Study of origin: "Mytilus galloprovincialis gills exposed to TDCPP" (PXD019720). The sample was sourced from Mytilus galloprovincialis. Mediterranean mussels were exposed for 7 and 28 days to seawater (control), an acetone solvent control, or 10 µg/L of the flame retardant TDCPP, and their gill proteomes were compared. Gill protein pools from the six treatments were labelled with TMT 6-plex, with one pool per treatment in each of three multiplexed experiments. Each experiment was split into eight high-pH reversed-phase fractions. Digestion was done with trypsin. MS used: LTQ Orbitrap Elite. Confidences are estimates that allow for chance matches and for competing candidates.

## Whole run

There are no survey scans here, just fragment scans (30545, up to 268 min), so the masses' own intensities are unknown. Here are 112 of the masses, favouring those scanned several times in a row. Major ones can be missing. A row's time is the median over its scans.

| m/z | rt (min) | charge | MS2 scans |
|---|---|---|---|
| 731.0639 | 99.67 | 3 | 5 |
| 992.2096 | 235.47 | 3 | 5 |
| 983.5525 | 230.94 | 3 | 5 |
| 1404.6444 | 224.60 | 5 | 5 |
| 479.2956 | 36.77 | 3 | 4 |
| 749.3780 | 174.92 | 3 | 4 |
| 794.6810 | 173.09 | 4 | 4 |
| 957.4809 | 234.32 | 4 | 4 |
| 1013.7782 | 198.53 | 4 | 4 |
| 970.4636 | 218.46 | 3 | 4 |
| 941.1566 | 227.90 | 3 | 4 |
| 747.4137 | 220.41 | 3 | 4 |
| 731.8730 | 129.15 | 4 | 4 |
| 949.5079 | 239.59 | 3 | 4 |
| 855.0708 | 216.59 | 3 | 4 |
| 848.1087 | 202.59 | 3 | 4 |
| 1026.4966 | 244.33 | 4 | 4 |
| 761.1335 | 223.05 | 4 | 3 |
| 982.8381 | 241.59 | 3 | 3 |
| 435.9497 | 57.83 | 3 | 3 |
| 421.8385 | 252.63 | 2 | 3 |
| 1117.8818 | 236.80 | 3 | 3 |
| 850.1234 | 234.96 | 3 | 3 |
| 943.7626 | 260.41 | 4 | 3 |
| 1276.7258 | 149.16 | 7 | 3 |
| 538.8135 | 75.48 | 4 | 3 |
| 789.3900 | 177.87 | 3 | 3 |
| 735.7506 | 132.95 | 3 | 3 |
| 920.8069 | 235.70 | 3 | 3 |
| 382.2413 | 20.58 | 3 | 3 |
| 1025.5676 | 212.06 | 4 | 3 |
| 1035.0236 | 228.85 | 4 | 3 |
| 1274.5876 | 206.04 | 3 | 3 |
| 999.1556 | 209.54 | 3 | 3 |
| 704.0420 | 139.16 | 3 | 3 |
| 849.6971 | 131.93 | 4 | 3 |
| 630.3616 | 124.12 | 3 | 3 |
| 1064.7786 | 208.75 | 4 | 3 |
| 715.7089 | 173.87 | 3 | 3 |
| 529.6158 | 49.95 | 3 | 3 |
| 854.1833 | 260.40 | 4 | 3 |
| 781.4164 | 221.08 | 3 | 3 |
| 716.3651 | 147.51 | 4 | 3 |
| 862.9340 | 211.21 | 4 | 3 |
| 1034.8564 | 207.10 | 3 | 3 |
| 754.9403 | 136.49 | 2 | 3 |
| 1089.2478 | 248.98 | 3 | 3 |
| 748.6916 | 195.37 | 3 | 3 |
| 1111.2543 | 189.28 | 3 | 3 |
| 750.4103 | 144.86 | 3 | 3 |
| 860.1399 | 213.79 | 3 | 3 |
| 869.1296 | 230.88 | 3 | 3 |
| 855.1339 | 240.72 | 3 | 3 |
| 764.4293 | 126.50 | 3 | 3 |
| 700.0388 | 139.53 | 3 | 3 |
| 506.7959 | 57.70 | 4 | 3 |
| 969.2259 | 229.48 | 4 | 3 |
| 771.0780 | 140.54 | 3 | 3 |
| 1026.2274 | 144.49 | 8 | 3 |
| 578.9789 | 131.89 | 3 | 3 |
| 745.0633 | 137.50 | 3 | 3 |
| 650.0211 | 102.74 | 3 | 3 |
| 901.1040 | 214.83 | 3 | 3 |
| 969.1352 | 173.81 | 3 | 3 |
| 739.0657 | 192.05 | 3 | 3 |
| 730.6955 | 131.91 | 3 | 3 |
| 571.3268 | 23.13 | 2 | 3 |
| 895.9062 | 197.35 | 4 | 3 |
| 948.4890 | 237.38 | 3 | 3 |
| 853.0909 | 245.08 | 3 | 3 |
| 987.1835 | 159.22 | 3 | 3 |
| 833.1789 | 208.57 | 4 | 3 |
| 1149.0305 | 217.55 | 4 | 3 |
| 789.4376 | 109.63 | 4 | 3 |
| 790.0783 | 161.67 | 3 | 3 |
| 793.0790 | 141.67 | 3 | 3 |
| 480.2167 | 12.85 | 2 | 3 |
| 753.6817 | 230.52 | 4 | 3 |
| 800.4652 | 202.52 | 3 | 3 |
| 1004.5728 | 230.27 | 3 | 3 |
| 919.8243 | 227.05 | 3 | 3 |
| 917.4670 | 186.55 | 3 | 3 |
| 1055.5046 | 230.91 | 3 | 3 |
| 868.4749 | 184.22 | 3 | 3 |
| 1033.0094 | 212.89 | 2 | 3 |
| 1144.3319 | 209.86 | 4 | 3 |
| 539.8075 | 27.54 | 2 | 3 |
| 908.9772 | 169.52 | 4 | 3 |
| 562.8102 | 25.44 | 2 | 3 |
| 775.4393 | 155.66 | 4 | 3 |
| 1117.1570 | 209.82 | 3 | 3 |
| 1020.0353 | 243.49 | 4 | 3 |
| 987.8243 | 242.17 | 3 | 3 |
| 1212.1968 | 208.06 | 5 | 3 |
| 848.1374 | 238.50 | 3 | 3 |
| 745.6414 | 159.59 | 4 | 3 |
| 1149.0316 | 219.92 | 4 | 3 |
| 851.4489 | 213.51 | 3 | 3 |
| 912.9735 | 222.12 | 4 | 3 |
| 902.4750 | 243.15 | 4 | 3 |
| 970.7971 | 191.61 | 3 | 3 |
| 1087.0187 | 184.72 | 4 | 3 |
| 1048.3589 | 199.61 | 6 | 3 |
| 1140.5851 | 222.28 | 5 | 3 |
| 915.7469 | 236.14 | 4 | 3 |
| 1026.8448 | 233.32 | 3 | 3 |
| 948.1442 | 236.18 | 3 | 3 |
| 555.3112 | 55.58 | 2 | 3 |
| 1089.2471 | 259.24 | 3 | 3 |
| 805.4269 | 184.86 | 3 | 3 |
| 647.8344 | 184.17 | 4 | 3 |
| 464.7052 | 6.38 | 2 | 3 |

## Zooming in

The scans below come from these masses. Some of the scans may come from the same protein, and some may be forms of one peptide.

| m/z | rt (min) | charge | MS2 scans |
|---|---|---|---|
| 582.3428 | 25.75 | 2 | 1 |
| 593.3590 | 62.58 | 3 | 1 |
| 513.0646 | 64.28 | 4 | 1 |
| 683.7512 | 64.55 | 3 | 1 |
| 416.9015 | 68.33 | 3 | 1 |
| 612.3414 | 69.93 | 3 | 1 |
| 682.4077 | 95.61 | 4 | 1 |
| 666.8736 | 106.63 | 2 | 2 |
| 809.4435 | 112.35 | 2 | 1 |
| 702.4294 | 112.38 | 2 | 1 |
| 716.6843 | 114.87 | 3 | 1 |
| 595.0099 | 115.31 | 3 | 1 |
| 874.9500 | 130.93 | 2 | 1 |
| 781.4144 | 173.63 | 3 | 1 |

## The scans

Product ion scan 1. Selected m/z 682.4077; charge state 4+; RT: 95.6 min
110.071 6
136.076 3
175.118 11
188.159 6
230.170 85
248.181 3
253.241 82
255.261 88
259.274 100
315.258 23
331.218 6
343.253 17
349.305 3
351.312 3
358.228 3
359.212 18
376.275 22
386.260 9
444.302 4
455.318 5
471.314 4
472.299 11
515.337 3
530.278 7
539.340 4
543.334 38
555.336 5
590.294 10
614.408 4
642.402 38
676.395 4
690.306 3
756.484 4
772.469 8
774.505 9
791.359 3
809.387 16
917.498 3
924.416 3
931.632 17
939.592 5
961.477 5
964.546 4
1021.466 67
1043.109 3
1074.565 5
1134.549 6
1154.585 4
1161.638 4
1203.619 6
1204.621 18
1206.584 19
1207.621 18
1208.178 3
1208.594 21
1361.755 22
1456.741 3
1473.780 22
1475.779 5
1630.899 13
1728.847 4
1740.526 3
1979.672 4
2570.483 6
Putative peptide: unassigned

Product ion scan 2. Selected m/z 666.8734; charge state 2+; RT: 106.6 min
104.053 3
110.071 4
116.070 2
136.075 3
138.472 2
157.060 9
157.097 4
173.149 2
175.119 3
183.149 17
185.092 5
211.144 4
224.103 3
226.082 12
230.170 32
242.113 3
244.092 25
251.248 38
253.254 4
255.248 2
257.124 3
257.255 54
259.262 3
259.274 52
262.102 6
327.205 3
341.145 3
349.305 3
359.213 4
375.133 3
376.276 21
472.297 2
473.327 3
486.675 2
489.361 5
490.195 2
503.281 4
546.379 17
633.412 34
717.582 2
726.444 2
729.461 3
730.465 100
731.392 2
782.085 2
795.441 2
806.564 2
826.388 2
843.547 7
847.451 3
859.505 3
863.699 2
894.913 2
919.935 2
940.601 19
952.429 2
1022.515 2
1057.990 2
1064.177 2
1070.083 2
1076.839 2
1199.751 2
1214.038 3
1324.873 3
Putative peptide: SSSMPLPSGLK(tmt) [99%]
Fragment matches:
104.053 3 = M immonium
110.071 4 = n/a
116.070 2 = n/a
136.075 3 = n/a
138.472 2 = n/a
157.060 9 = b2-H2O
157.097 4 = internal PS-CO
173.149 2 = n/a
175.119 3 = n/a
183.149 17 = internal PL-CO
185.092 5 = internal PS
211.144 4 = internal PL
224.103 3 = internal PSG-H2O
226.082 12 = n/a
230.170 32 = whole tag
242.113 3 = internal PSG
244.092 25 = b3-H2O
251.248 38 = n/a
253.254 4 = n/a
255.248 2 = n/a
257.124 3 = n/a
257.255 54 = n/a
259.262 3 = n/a
259.274 52 = n/a
262.102 6 = b3
327.205 3 = n/a
341.145 3 = n/a
349.305 3 = n/a
359.213 4 = n/a
375.133 3 = b4-H2O
376.276 21 = y1
472.297 2 = n/a
473.327 3 = n/a
486.675 2 = n/a
489.361 5 = y2
490.195 2 = b5
503.281 4 = n/a
546.379 17 = y3
633.412 34 = y4
717.582 2 = n/a
726.444 2 = n/a
729.461 3 = n/a
730.465 100 = y5
731.392 2 = n/a
782.085 2 = n/a
795.441 2 = n/a
806.564 2 = n/a
826.388 2 = n/a
843.547 7 = y6
847.451 3 = n/a
859.505 3 = n/a
863.699 2 = n/a
894.913 2 = n/a
919.935 2 = n/a
940.601 19 = y7
952.429 2 = n/a
1022.515 2 = n/a
1057.990 2 = n/a
1064.177 2 = n/a
1070.083 2 = n/a
1076.839 2 = n/a
1199.751 2 = n/a
1214.038 3 = n/a
1324.873 3 = n/a

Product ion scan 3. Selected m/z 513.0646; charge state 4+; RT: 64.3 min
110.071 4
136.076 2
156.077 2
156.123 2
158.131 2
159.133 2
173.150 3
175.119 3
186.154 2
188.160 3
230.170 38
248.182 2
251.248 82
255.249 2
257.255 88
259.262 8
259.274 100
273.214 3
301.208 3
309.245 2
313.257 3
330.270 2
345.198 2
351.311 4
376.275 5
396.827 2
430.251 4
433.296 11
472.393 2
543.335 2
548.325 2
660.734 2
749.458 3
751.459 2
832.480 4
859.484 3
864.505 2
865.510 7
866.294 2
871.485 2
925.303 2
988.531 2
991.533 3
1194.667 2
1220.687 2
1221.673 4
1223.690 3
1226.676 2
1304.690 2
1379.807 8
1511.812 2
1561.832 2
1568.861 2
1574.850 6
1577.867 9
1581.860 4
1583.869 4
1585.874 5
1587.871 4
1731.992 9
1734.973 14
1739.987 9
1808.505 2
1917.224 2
Putative peptide: (tmt)-AEIK(tmt)EDK(tmt)DGK(tmt) [90%]
Fragment matches:
110.071 4 = n/a
136.076 2 = n/a
156.077 2 = n/a
156.123 2 = n/a
158.131 2 = n/a
159.133 2 = n/a
173.150 3 = n/a
175.119 3 = n/a
186.154 2 = n/a
188.160 3 = n/a
230.170 38 = whole tag
248.182 2 = n/a
251.248 82 = n/a
255.249 2 = n/a
257.255 88 = n/a
259.262 8 = n/a
259.274 100 = n/a
273.214 3 = a1
301.208 3 = b1
309.245 2 = n/a
313.257 3 = n/a
330.270 2 = n/a
345.198 2 = n/a
351.311 4 = n/a
376.275 5 = y1
396.827 2 = n/a
430.251 4 = b2
433.296 11 = y2
472.393 2 = n/a
543.335 2 = b3
548.325 2 = y3
660.734 2 = n/a
749.458 3 = n/a
751.459 2 = b7^2
832.480 4 = n/a
859.484 3 = n/a
864.505 2 = n/a
865.510 7 = n/a
866.294 2 = n/a
871.485 2 = n/a
925.303 2 = n/a
988.531 2 = n/a
991.533 3 = n/a
1194.667 2 = n/a
1220.687 2 = n/a
1221.673 4 = n/a
1223.690 3 = n/a
1226.676 2 = n/a
1304.690 2 = n/a
1379.807 8 = n/a
1511.812 2 = n/a
1561.832 2 = n/a
1568.861 2 = n/a
1574.850 6 = n/a
1577.867 9 = n/a
1581.860 4 = n/a
1583.869 4 = n/a
1585.874 5 = n/a
1587.871 4 = n/a
1731.992 9 = n/a
1734.973 14 = n/a
1739.987 9 = n/a
1808.505 2 = n/a
1917.224 2 = n/a

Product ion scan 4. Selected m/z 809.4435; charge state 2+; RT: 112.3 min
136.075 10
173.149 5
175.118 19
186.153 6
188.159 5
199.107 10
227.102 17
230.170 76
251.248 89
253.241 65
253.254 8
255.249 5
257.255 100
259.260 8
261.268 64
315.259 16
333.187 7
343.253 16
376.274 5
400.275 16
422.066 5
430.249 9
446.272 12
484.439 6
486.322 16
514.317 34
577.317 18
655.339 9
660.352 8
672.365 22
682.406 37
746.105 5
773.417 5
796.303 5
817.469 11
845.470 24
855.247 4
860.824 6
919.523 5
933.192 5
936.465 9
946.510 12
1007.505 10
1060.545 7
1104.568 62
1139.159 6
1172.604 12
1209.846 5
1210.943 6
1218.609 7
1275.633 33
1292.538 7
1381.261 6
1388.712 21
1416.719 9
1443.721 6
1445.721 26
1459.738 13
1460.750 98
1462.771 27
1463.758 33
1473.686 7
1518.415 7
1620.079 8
Putative peptide: (tmt)-LGNPAYTPEISAR [99%]
Fragment matches:
136.075 10 = Y immonium
173.149 5 = n/a
175.118 19 = y1
186.153 6 = n/a
188.159 5 = n/a
199.107 10 = n/a
227.102 17 = n/a
230.170 76 = whole tag
251.248 89 = n/a
253.241 65 = n/a
253.254 8 = n/a
255.249 5 = n/a
257.255 100 = n/a
259.260 8 = n/a
261.268 64 = n/a
315.259 16 = a1
333.187 7 = y3
343.253 16 = b1
376.274 5 = n/a
400.275 16 = b2
422.066 5 = n/a
430.249 9 = n/a
446.272 12 = y4
484.439 6 = n/a
486.322 16 = a3
514.317 34 = b3
577.317 18 = n/a
655.339 9 = y6-NH3
660.352 8 = n/a
672.365 22 = y6
682.406 37 = b5
746.105 5 = n/a
773.417 5 = y7
796.303 5 = n/a
817.469 11 = a6
845.470 24 = b6
855.247 4 = n/a
860.824 6 = n/a
919.523 5 = n/a
933.192 5 = n/a
936.465 9 = n/a
946.510 12 = b7
1007.505 10 = y9
1060.545 7 = n/a
1104.568 62 = y10
1139.159 6 = n/a
1172.604 12 = b9
1209.846 5 = n/a
1210.943 6 = n/a
1218.609 7 = y11
1275.633 33 = y12
1292.538 7 = n/a
1381.261 6 = n/a
1388.712 21 = n/a
1416.719 9 = n/a
1443.721 6 = n/a
1445.721 26 = n/a
1459.738 13 = n/a
1460.750 98 = n/a
1462.771 27 = n/a
1463.758 33 = n/a
1473.686 7 = n/a
1518.415 7 = n/a
1620.079 8 = n/a

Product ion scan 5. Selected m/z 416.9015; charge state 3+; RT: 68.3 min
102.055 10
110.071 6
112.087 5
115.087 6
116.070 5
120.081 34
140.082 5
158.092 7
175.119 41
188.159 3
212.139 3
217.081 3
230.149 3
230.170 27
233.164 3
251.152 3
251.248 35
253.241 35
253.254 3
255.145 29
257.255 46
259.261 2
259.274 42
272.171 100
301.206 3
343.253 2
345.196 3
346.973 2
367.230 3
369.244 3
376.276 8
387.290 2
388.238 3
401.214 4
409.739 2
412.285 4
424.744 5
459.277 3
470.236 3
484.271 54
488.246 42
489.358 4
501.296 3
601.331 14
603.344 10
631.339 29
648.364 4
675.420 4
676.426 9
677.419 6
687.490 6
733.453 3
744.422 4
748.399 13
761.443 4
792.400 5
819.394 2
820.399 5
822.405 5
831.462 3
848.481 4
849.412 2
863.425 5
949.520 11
Putative peptide: (tmt)-RDFLSEPR [99%]
Fragment matches:
102.055 10 = E immonium
110.071 6 = n/a
112.087 5 = R-NH3 immonium
115.087 6 = n/a
116.070 5 = n/a
120.081 34 = F immonium
140.082 5 = n/a
158.092 7 = y1-NH3
175.119 41 = y1
188.159 3 = n/a
212.139 3 = n/a
217.081 3 = internal SE
230.149 3 = n/a
230.170 27 = whole tag
233.164 3 = n/a
251.152 3 = b2^2
251.248 35 = n/a
253.241 35 = n/a
253.254 3 = n/a
255.145 29 = y2-NH3
257.255 46 = n/a
259.261 2 = n/a
259.274 42 = n/a
272.171 100 = y2
301.206 3 = n/a
343.253 2 = n/a
345.196 3 = n/a
346.973 2 = n/a
367.230 3 = n/a
369.244 3 = n/a
376.276 8 = n/a
387.290 2 = n/a
388.238 3 = n/a
401.214 4 = y3
409.739 2 = n/a
412.285 4 = n/a
424.744 5 = b5^2
459.277 3 = n/a
470.236 3 = y4-H2O
484.271 54 = b2-NH3
488.246 42 = y4
489.358 4 = n/a
501.296 3 = b2
601.331 14 = y5
603.344 10 = n/a
631.339 29 = b3-NH3
648.364 4 = b3
675.420 4 = n/a
676.426 9 = n/a
677.419 6 = n/a
687.490 6 = n/a
733.453 3 = a4
744.422 4 = b4-NH3
748.399 13 = y6
761.443 4 = b4
792.400 5 = n/a
819.394 2 = n/a
820.399 5 = n/a
822.405 5 = n/a
831.462 3 = b5-NH3
848.481 4 = b5
849.412 2 = n/a
863.425 5 = y7
949.520 11 = n/a

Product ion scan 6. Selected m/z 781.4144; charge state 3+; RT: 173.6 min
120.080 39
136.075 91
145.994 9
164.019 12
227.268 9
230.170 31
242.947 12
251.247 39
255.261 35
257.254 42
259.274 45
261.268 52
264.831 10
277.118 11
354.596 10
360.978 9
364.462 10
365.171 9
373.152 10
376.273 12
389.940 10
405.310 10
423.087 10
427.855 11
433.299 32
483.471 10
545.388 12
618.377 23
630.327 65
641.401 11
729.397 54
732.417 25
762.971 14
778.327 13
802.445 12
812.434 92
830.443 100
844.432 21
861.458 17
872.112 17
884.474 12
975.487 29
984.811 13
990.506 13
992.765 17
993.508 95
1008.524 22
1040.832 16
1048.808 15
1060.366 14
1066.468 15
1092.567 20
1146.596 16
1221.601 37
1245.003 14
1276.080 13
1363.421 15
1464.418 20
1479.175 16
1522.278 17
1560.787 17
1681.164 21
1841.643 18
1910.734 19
Putative peptide: (tmt)-EVGDVTYVELFENGQGK(tmt) [99%]
Fragment matches:
120.080 39 = F immonium
136.075 91 = Y immonium
145.994 9 = n/a
164.019 12 = n/a
227.268 9 = n/a
230.170 31 = whole tag
242.947 12 = n/a
251.247 39 = n/a
255.261 35 = n/a
257.254 42 = n/a
259.274 45 = n/a
261.268 52 = n/a
264.831 10 = n/a
277.118 11 = internal FE
354.596 10 = n/a
360.978 9 = n/a
364.462 10 = n/a
365.171 9 = n/a
373.152 10 = n/a
376.273 12 = y1
389.940 10 = n/a
405.310 10 = n/a
423.087 10 = n/a
427.855 11 = n/a
433.299 32 = y2
483.471 10 = n/a
545.388 12 = n/a
618.377 23 = y4
630.327 65 = b4
641.401 11 = n/a
729.397 54 = b5
732.417 25 = y5
762.971 14 = n/a
778.327 13 = n/a
802.445 12 = a6
812.434 92 = b6-H2O
830.443 100 = b6
844.432 21 = y6-NH3
861.458 17 = y6
872.112 17 = n/a
884.474 12 = n/a
975.487 29 = b7-H2O
984.811 13 = n/a
990.506 13 = y7-H2O
992.765 17 = n/a
993.508 95 = b7
1008.524 22 = y7
1040.832 16 = n/a
1048.808 15 = n/a
1060.366 14 = n/a
1066.468 15 = n/a
1092.567 20 = b8
1146.596 16 = n/a
1221.601 37 = b9
1245.003 14 = n/a
1276.080 13 = n/a
1363.421 15 = n/a
1464.418 20 = n/a
1479.175 16 = n/a
1522.278 17 = n/a
1560.787 17 = n/a
1681.164 21 = n/a
1841.643 18 = n/a
1910.734 19 = n/a

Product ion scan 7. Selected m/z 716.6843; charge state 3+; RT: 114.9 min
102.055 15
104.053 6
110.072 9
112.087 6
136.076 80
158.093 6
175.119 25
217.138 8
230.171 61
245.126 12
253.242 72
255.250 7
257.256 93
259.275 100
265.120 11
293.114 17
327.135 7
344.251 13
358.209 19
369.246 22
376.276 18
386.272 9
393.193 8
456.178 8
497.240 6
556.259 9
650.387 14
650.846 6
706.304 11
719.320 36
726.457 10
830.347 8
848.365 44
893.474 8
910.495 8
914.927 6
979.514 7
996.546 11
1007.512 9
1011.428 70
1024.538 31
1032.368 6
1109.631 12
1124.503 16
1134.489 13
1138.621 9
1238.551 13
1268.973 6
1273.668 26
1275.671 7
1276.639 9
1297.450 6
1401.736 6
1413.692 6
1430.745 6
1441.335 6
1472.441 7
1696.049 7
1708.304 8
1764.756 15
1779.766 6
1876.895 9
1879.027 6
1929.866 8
Putative peptide: (tmt)-RPPSNENLYEYYMSR [99%]
Fragment matches:
102.055 15 = E immonium
104.053 6 = M immonium
110.072 9 = n/a
112.087 6 = R-NH3 immonium
136.076 80 = Y immonium
158.093 6 = y1-NH3
175.119 25 = y1
217.138 8 = n/a
230.171 61 = whole tag
245.126 12 = y2-NH3
253.242 72 = n/a
255.250 7 = n/a
257.256 93 = n/a
259.275 100 = n/a
265.120 11 = n/a
293.114 17 = n/a
327.135 7 = n/a
344.251 13 = n/a
358.209 19 = n/a
369.246 22 = n/a
376.276 18 = n/a
386.272 9 = b1
393.193 8 = y3
456.178 8 = internal YEY
497.240 6 = n/a
556.259 9 = y4
650.387 14 = b4-NH3
650.846 6 = b9^2
706.304 11 = n/a
719.320 36 = y5
726.457 10 = n/a
830.347 8 = y6-H2O
848.365 44 = y6
893.474 8 = b6-NH3
910.495 8 = b6
914.927 6 = n/a
979.514 7 = n/a
996.546 11 = a7
1007.512 9 = b7-NH3
1011.428 70 = y7
1024.538 31 = b7
1032.368 6 = n/a
1109.631 12 = n/a
1124.503 16 = y8
1134.489 13 = n/a
1138.621 9 = n/a
1238.551 13 = y9
1268.973 6 = n/a
1273.668 26 = n/a
1275.671 7 = n/a
1276.639 9 = n/a
1297.450 6 = n/a
1401.736 6 = n/a
1413.692 6 = n/a
1430.745 6 = n/a
1441.335 6 = n/a
1472.441 7 = n/a
1696.049 7 = n/a
1708.304 8 = n/a
1764.756 15 = n/a
1779.766 6 = n/a
1876.895 9 = n/a
1879.027 6 = n/a
1929.866 8 = n/a

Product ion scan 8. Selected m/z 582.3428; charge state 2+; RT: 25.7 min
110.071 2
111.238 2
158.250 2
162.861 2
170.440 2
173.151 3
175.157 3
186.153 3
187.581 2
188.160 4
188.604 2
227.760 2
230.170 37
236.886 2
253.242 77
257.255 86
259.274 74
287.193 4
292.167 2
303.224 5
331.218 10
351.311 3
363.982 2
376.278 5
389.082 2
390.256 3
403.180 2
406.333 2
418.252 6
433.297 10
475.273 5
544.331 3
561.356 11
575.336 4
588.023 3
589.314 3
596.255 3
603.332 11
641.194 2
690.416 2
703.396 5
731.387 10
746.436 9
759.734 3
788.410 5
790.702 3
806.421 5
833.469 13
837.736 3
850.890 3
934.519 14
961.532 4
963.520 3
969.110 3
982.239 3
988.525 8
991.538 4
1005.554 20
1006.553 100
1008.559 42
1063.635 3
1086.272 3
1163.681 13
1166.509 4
Putative peptide: (tmt)-TSGQQGK(tmt) [99%]
Fragment matches:
110.071 2 = n/a
111.238 2 = n/a
158.250 2 = n/a
162.861 2 = n/a
170.440 2 = n/a
173.151 3 = n/a
175.157 3 = n/a
186.153 3 = n/a
187.581 2 = n/a
188.160 4 = n/a
188.604 2 = n/a
227.760 2 = n/a
230.170 37 = whole tag
236.886 2 = n/a
253.242 77 = n/a
257.255 86 = n/a
259.274 74 = n/a
287.193 4 = n/a
292.167 2 = n/a
303.224 5 = a1
331.218 10 = b1
351.311 3 = n/a
363.982 2 = n/a
376.278 5 = y1
389.082 2 = n/a
390.256 3 = a2
403.180 2 = n/a
406.333 2 = n/a
418.252 6 = b2
433.297 10 = y2
475.273 5 = b3
544.331 3 = y3-NH3
561.356 11 = y3
575.336 4 = a4
588.023 3 = n/a
589.314 3 = n/a
596.255 3 = n/a
603.332 11 = b4
641.194 2 = n/a
690.416 2 = n/a
703.396 5 = a5
731.387 10 = b5
746.436 9 = y5
759.734 3 = n/a
788.410 5 = b6
790.702 3 = n/a
806.421 5 = n/a
833.469 13 = y6
837.736 3 = n/a
850.890 3 = n/a
934.519 14 = n/a
961.532 4 = n/a
963.520 3 = n/a
969.110 3 = n/a
982.239 3 = n/a
988.525 8 = n/a
991.538 4 = n/a
1005.554 20 = n/a
1006.553 100 = n/a
1008.559 42 = n/a
1063.635 3 = n/a
1086.272 3 = n/a
1163.681 13 = precursor
1166.509 4 = n/a

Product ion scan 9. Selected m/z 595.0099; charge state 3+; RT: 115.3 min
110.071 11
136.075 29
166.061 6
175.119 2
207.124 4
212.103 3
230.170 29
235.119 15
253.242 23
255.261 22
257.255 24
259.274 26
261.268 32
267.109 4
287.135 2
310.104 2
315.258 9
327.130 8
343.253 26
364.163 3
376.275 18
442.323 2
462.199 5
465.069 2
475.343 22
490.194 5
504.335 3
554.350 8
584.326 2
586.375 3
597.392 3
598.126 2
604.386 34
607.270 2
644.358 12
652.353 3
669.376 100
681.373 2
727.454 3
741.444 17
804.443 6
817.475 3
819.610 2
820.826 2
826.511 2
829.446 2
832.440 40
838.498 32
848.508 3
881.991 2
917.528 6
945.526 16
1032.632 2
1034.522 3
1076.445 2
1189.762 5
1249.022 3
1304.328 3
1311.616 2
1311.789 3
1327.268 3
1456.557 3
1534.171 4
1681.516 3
Putative peptide: (tmt)-LPNDYIPHEVK(tmt) [99%]
Fragment matches:
110.071 11 = H immonium
136.075 29 = Y immonium
166.061 6 = n/a
175.119 2 = n/a
207.124 4 = internal PH-CO
212.103 3 = internal PN
230.170 29 = whole tag
235.119 15 = internal PH
253.242 23 = n/a
255.261 22 = n/a
257.255 24 = n/a
259.274 26 = n/a
261.268 32 = n/a
267.109 4 = internal HE
287.135 2 = n/a
310.104 2 = n/a
315.258 9 = a1
327.130 8 = internal PND
343.253 26 = b1
364.163 3 = internal PHE
376.275 18 = y1
442.323 2 = n/a
462.199 5 = n/a
465.069 2 = n/a
475.343 22 = y2
490.194 5 = internal PNDY
504.335 3 = n/a
554.350 8 = b3
584.326 2 = n/a
586.375 3 = y3-H2O
597.392 3 = n/a
598.126 2 = n/a
604.386 34 = y3
607.270 2 = n/a
644.358 12 = n/a
652.353 3 = b4-NH3
669.376 100 = b4
681.373 2 = n/a
727.454 3 = n/a
741.444 17 = y4
804.443 6 = a5
817.475 3 = n/a
819.610 2 = n/a
820.826 2 = n/a
826.511 2 = n/a
829.446 2 = n/a
832.440 40 = b5
838.498 32 = y5
848.508 3 = n/a
881.991 2 = n/a
917.528 6 = a6
945.526 16 = b6
1032.632 2 = n/a
1034.522 3 = n/a
1076.445 2 = n/a
1189.762 5 = n/a
1249.022 3 = n/a
1304.328 3 = n/a
1311.616 2 = n/a
1311.789 3 = n/a
1327.268 3 = n/a
1456.557 3 = n/a
1534.171 4 = n/a
1681.516 3 = n/a

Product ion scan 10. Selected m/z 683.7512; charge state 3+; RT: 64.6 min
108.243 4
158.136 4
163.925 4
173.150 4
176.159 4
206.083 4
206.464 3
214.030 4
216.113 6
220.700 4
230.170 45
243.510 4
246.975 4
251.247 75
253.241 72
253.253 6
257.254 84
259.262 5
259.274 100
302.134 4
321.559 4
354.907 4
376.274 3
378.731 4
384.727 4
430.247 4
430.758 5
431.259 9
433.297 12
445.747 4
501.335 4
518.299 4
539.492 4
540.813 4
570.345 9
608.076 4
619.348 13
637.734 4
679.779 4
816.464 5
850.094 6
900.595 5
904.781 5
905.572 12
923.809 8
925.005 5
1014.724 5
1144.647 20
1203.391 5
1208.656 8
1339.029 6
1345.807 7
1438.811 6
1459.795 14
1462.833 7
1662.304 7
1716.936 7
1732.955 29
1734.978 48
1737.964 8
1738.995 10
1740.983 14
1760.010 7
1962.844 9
Same neutral mass as scan 3, at another charge and at about the same time. Recurring here: that scan's b2, y1 and y2.
Putative peptide: (tmt)-AEIK(tmt)EDK(tmt)DGK(tmt) [90%]
Fragment matches:
108.243 4 = n/a
158.136 4 = n/a
163.925 4 = n/a
173.150 4 = n/a
176.159 4 = n/a
206.083 4 = n/a
206.464 3 = n/a
214.030 4 = n/a
216.113 6 = n/a
220.700 4 = n/a
230.170 45 = whole tag
243.510 4 = n/a
246.975 4 = n/a
251.247 75 = n/a
253.241 72 = n/a
253.253 6 = n/a
257.254 84 = n/a
259.262 5 = n/a
259.274 100 = n/a
302.134 4 = n/a
321.559 4 = n/a
354.907 4 = n/a
376.274 3 = y1
378.731 4 = n/a
384.727 4 = n/a
430.247 4 = b2
430.758 5 = n/a
431.259 9 = n/a
433.297 12 = y2
445.747 4 = n/a
501.335 4 = n/a
518.299 4 = n/a
539.492 4 = n/a
540.813 4 = n/a
570.345 9 = n/a
608.076 4 = n/a
619.348 13 = n/a
637.734 4 = n/a
679.779 4 = n/a
816.464 5 = n/a
850.094 6 = n/a
900.595 5 = b4
904.781 5 = n/a
905.572 12 = y4
923.809 8 = n/a
925.005 5 = n/a
1014.724 5 = n/a
1144.647 20 = b6
1203.391 5 = n/a
1208.656 8 = n/a
1339.029 6 = n/a
1345.807 7 = n/a
1438.811 6 = n/a
1459.795 14 = n/a
1462.833 7 = n/a
1662.304 7 = n/a
1716.936 7 = n/a
1732.955 29 = n/a
1734.978 48 = n/a
1737.964 8 = n/a
1738.995 10 = n/a
1740.983 14 = n/a
1760.010 7 = n/a
1962.844 9 = n/a

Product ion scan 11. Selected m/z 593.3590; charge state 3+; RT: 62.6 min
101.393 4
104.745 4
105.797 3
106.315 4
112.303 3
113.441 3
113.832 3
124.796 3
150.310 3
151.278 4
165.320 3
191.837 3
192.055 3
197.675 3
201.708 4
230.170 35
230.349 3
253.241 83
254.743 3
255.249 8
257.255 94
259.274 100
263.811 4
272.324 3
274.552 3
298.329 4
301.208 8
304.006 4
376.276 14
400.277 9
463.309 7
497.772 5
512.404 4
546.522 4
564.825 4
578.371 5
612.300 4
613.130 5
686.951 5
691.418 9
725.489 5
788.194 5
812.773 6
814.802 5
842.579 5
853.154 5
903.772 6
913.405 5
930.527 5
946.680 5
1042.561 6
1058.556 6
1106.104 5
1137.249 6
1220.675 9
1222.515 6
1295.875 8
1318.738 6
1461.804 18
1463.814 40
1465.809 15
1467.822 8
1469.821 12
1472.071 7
Putative peptide: (tmt)-AVSENK(tmt)EVSK(tmt) [90%]
Fragment matches:
101.393 4 = n/a
104.745 4 = n/a
105.797 3 = n/a
106.315 4 = n/a
112.303 3 = n/a
113.441 3 = n/a
113.832 3 = n/a
124.796 3 = n/a
150.310 3 = n/a
151.278 4 = n/a
165.320 3 = n/a
191.837 3 = n/a
192.055 3 = n/a
197.675 3 = n/a
201.708 4 = n/a
230.170 35 = whole tag
230.349 3 = n/a
253.241 83 = n/a
254.743 3 = n/a
255.249 8 = n/a
257.255 94 = n/a
259.274 100 = n/a
263.811 4 = n/a
272.324 3 = n/a
274.552 3 = n/a
298.329 4 = n/a
301.208 8 = b1
304.006 4 = n/a
376.276 14 = y1
400.277 9 = b2
463.309 7 = y2
497.772 5 = n/a
512.404 4 = n/a
546.522 4 = n/a
564.825 4 = n/a
578.371 5 = n/a
612.300 4 = n/a
613.130 5 = n/a
686.951 5 = n/a
691.418 9 = y4
725.489 5 = n/a
788.194 5 = n/a
812.773 6 = n/a
814.802 5 = n/a
842.579 5 = n/a
853.154 5 = n/a
903.772 6 = n/a
913.405 5 = n/a
930.527 5 = n/a
946.680 5 = n/a
1042.561 6 = n/a
1058.556 6 = n/a
1106.104 5 = n/a
1137.249 6 = n/a
1220.675 9 = n/a
1222.515 6 = n/a
1295.875 8 = n/a
1318.738 6 = n/a
1461.804 18 = n/a
1463.814 40 = n/a
1465.809 15 = n/a
1467.822 8 = n/a
1469.821 12 = n/a
1472.071 7 = n/a

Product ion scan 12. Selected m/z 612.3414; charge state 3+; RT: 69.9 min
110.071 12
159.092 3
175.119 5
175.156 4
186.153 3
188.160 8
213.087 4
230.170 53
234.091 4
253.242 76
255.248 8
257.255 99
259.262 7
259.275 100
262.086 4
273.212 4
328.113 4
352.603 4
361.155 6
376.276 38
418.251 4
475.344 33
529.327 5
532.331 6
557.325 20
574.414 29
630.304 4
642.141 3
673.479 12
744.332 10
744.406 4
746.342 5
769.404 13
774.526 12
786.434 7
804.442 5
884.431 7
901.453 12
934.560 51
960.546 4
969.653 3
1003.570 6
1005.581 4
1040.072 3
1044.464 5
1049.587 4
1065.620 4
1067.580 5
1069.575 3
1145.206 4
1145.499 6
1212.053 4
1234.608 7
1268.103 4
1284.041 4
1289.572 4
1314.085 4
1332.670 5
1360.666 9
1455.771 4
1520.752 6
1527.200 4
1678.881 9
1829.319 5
Putative peptide: (tmt)-STRPDN(deam)C(cam)TVVVK(tmt) [99%]
Fragment matches:
110.071 12 = n/a
159.092 3 = n/a
175.119 5 = n/a
175.156 4 = n/a
186.153 3 = n/a
188.160 8 = n/a
213.087 4 = n/a
230.170 53 = whole tag
234.091 4 = n/a
253.242 76 = n/a
255.248 8 = n/a
257.255 99 = n/a
259.262 7 = n/a
259.275 100 = n/a
262.086 4 = n/a
273.212 4 = n/a
328.113 4 = internal PDN(deam)
352.603 4 = n/a
361.155 6 = internal C(cam)TV
376.276 38 = y1
418.251 4 = b2
475.344 33 = y2
529.327 5 = n/a
532.331 6 = n/a
557.325 20 = b3-NH3
574.414 29 = y3
630.304 4 = n/a
642.141 3 = n/a
673.479 12 = y4
744.332 10 = n/a
744.406 4 = n/a
746.342 5 = n/a
769.404 13 = b5-NH3
774.526 12 = y5
786.434 7 = b5
804.442 5 = n/a
884.431 7 = b6-NH3
901.453 12 = b6
934.560 51 = y6
960.546 4 = n/a
969.653 3 = n/a
1003.570 6 = n/a
1005.581 4 = n/a
1040.072 3 = n/a
1044.464 5 = b7-NH3
1049.587 4 = y7
1065.620 4 = n/a
1067.580 5 = n/a
1069.575 3 = n/a
1145.206 4 = n/a
1145.499 6 = b8-NH3
1212.053 4 = n/a
1234.608 7 = n/a
1268.103 4 = n/a
1284.041 4 = n/a
1289.572 4 = n/a
1314.085 4 = n/a
1332.670 5 = a10
1360.666 9 = b10
1455.771 4 = n/a
1520.752 6 = n/a
1527.200 4 = n/a
1678.881 9 = n/a
1829.319 5 = n/a

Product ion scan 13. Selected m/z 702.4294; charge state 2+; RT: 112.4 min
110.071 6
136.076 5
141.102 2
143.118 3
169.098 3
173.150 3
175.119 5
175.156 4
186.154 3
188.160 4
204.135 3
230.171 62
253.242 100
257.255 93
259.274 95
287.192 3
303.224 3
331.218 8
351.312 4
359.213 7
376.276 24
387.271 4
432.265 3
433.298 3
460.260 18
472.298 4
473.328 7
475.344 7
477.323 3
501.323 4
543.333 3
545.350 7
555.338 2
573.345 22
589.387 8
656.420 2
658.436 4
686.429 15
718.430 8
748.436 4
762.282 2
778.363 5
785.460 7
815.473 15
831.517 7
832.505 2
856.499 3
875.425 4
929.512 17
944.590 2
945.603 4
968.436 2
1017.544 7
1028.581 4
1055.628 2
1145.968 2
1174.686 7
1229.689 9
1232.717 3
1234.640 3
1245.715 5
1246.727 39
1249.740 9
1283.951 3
Putative peptide: (tmt)-TELIENVK(tmt) [99%]
Fragment matches:
110.071 6 = n/a
136.076 5 = n/a
141.102 2 = n/a
143.118 3 = n/a
169.098 3 = n/a
173.150 3 = n/a
175.119 5 = n/a
175.156 4 = n/a
186.154 3 = n/a
188.160 4 = n/a
204.135 3 = n/a
230.171 62 = whole tag
253.242 100 = n/a
257.255 93 = n/a
259.274 95 = n/a
287.192 3 = n/a
303.224 3 = a1
331.218 8 = b1
351.312 4 = n/a
359.213 7 = n/a
376.276 24 = y1
387.271 4 = n/a
432.265 3 = a2
433.298 3 = n/a
460.260 18 = b2
472.298 4 = n/a
473.328 7 = n/a
475.344 7 = y2
477.323 3 = n/a
501.323 4 = n/a
543.333 3 = n/a
545.350 7 = a3
555.338 2 = b3-H2O
573.345 22 = b3
589.387 8 = y3
656.420 2 = n/a
658.436 4 = a4
686.429 15 = b4
718.430 8 = y4
748.436 4 = n/a
762.282 2 = n/a
778.363 5 = n/a
785.460 7 = n/a
815.473 15 = b5
831.517 7 = y5
832.505 2 = n/a
856.499 3 = n/a
875.425 4 = n/a
929.512 17 = b6
944.590 2 = y6
945.603 4 = n/a
968.436 2 = n/a
1017.544 7 = n/a
1028.581 4 = b7
1055.628 2 = y7-H2O
1145.968 2 = n/a
1174.686 7 = n/a
1229.689 9 = n/a
1232.717 3 = n/a
1234.640 3 = n/a
1245.715 5 = n/a
1246.727 39 = n/a
1249.740 9 = n/a
1283.951 3 = n/a

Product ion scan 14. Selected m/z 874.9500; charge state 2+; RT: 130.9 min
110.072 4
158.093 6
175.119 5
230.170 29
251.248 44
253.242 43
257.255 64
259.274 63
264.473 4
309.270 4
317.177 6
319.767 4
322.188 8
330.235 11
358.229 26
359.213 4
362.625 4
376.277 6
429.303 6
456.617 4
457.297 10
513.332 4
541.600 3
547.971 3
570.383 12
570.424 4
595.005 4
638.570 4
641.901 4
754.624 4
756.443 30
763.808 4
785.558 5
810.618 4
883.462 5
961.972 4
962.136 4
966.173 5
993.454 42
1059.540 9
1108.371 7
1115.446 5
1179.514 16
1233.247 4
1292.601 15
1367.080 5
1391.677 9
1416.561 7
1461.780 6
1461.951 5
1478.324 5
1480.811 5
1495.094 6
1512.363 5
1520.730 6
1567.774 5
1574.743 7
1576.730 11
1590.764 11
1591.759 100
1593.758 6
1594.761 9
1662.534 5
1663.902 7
Putative peptide: (tmt)-QVIADWNNQEFR [85%]
Fragment matches:
110.072 4 = n/a
158.093 6 = y1-NH3
175.119 5 = y1
230.170 29 = whole tag
251.248 44 = n/a
253.242 43 = n/a
257.255 64 = n/a
259.274 63 = n/a
264.473 4 = n/a
309.270 4 = n/a
317.177 6 = n/a
319.767 4 = n/a
322.188 8 = y2
330.235 11 = a1
358.229 26 = b1
359.213 4 = n/a
362.625 4 = n/a
376.277 6 = n/a
429.303 6 = a2
456.617 4 = n/a
457.297 10 = b2
513.332 4 = n/a
541.600 3 = n/a
547.971 3 = n/a
570.383 12 = b3
570.424 4 = n/a
595.005 4 = n/a
638.570 4 = n/a
641.901 4 = n/a
754.624 4 = n/a
756.443 30 = b5
763.808 4 = n/a
785.558 5 = n/a
810.618 4 = n/a
883.462 5 = n/a
961.972 4 = n/a
962.136 4 = n/a
966.173 5 = n/a
993.454 42 = y7
1059.540 9 = n/a
1108.371 7 = n/a
1115.446 5 = n/a
1179.514 16 = y9
1233.247 4 = n/a
1292.601 15 = y10
1367.080 5 = n/a
1391.677 9 = y11
1416.561 7 = n/a
1461.780 6 = n/a
1461.951 5 = n/a
1478.324 5 = n/a
1480.811 5 = n/a
1495.094 6 = n/a
1512.363 5 = n/a
1520.730 6 = n/a
1567.774 5 = n/a
1574.743 7 = n/a
1576.730 11 = n/a
1590.764 11 = n/a
1591.759 100 = n/a
1593.758 6 = n/a
1594.761 9 = n/a
1662.534 5 = n/a
1663.902 7 = n/a

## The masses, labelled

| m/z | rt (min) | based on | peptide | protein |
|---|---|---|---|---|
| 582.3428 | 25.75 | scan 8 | (tmt)-TSGQQGK(tmt) | Dynein heavy chain, axonemal (A0A8B6FN07) |
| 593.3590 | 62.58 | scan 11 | (tmt)-AVSENK(tmt)EVSK(tmt) | Dynein heavy chain, axonemal (A0A8B6FN07) |
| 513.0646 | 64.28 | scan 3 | (tmt)-AEIK(tmt)EDK(tmt)DGK(tmt) | RRM domain-containing protein (A0A8B6H7K9) |
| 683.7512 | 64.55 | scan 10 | (tmt)-AEIK(tmt)EDK(tmt)DGK(tmt) | RRM domain-containing protein (A0A8B6H7K9) |
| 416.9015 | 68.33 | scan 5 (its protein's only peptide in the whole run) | (tmt)-RDFLSEPR | protein-synthesizing GTPase (A0A8B6F9L7) (rests on one peptide) |
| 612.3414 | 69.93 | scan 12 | (tmt)-STRPDN(deam)C(cam)TVVVK(tmt) | RRM domain-containing protein (A0A8B6H7K9) |
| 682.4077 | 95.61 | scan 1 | unlabelled | - |
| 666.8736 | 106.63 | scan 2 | SSSMPLPSGLK(tmt) | RRM domain-containing protein (A0A8B6H7K9) |
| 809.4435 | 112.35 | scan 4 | (tmt)-LGNPAYTPEISAR | Dynein heavy chain, axonemal (A0A8B6FN07) |
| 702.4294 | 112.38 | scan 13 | (tmt)-TELIENVK(tmt) | Dynein heavy chain, axonemal (A0A8B6FN07) |
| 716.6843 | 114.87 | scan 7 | (tmt)-RPPSNENLYEYYMSR | Dynein heavy chain, axonemal (A0A8B6FN07) |
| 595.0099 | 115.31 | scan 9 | (tmt)-LPNDYIPHEVK(tmt) | Dynein heavy chain, axonemal (A0A8B6FN07) |
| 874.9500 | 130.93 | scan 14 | (tmt)-QVIADWNNQEFR | Dynein heavy chain, axonemal (A0A8B6FN07) |
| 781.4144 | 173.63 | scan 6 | (tmt)-EVGDVTYVELFENGQGK(tmt) | RRM domain-containing protein (A0A8B6H7K9) |

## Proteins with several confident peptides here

- Scans 2, 3, 6, 10 and 12: 4 peptides of RRM domain-containing protein (MGAL_10B088761, A0A8B6H7K9). These scans cover residues 94-110, 228-237, 282-292 and 498-509 of its 624 residues.
- Scans 4, 7, 8, 9, 11, 13 and 14: 7 peptides of Dynein heavy chain, axonemal (MGAL_10B002493, A0A8B6FN07). These scans cover residues 469-478, 689-696, 919-930, 2342-2348, 2404-2418, 3039-3051 and 3708-3718 of its 3966 residues.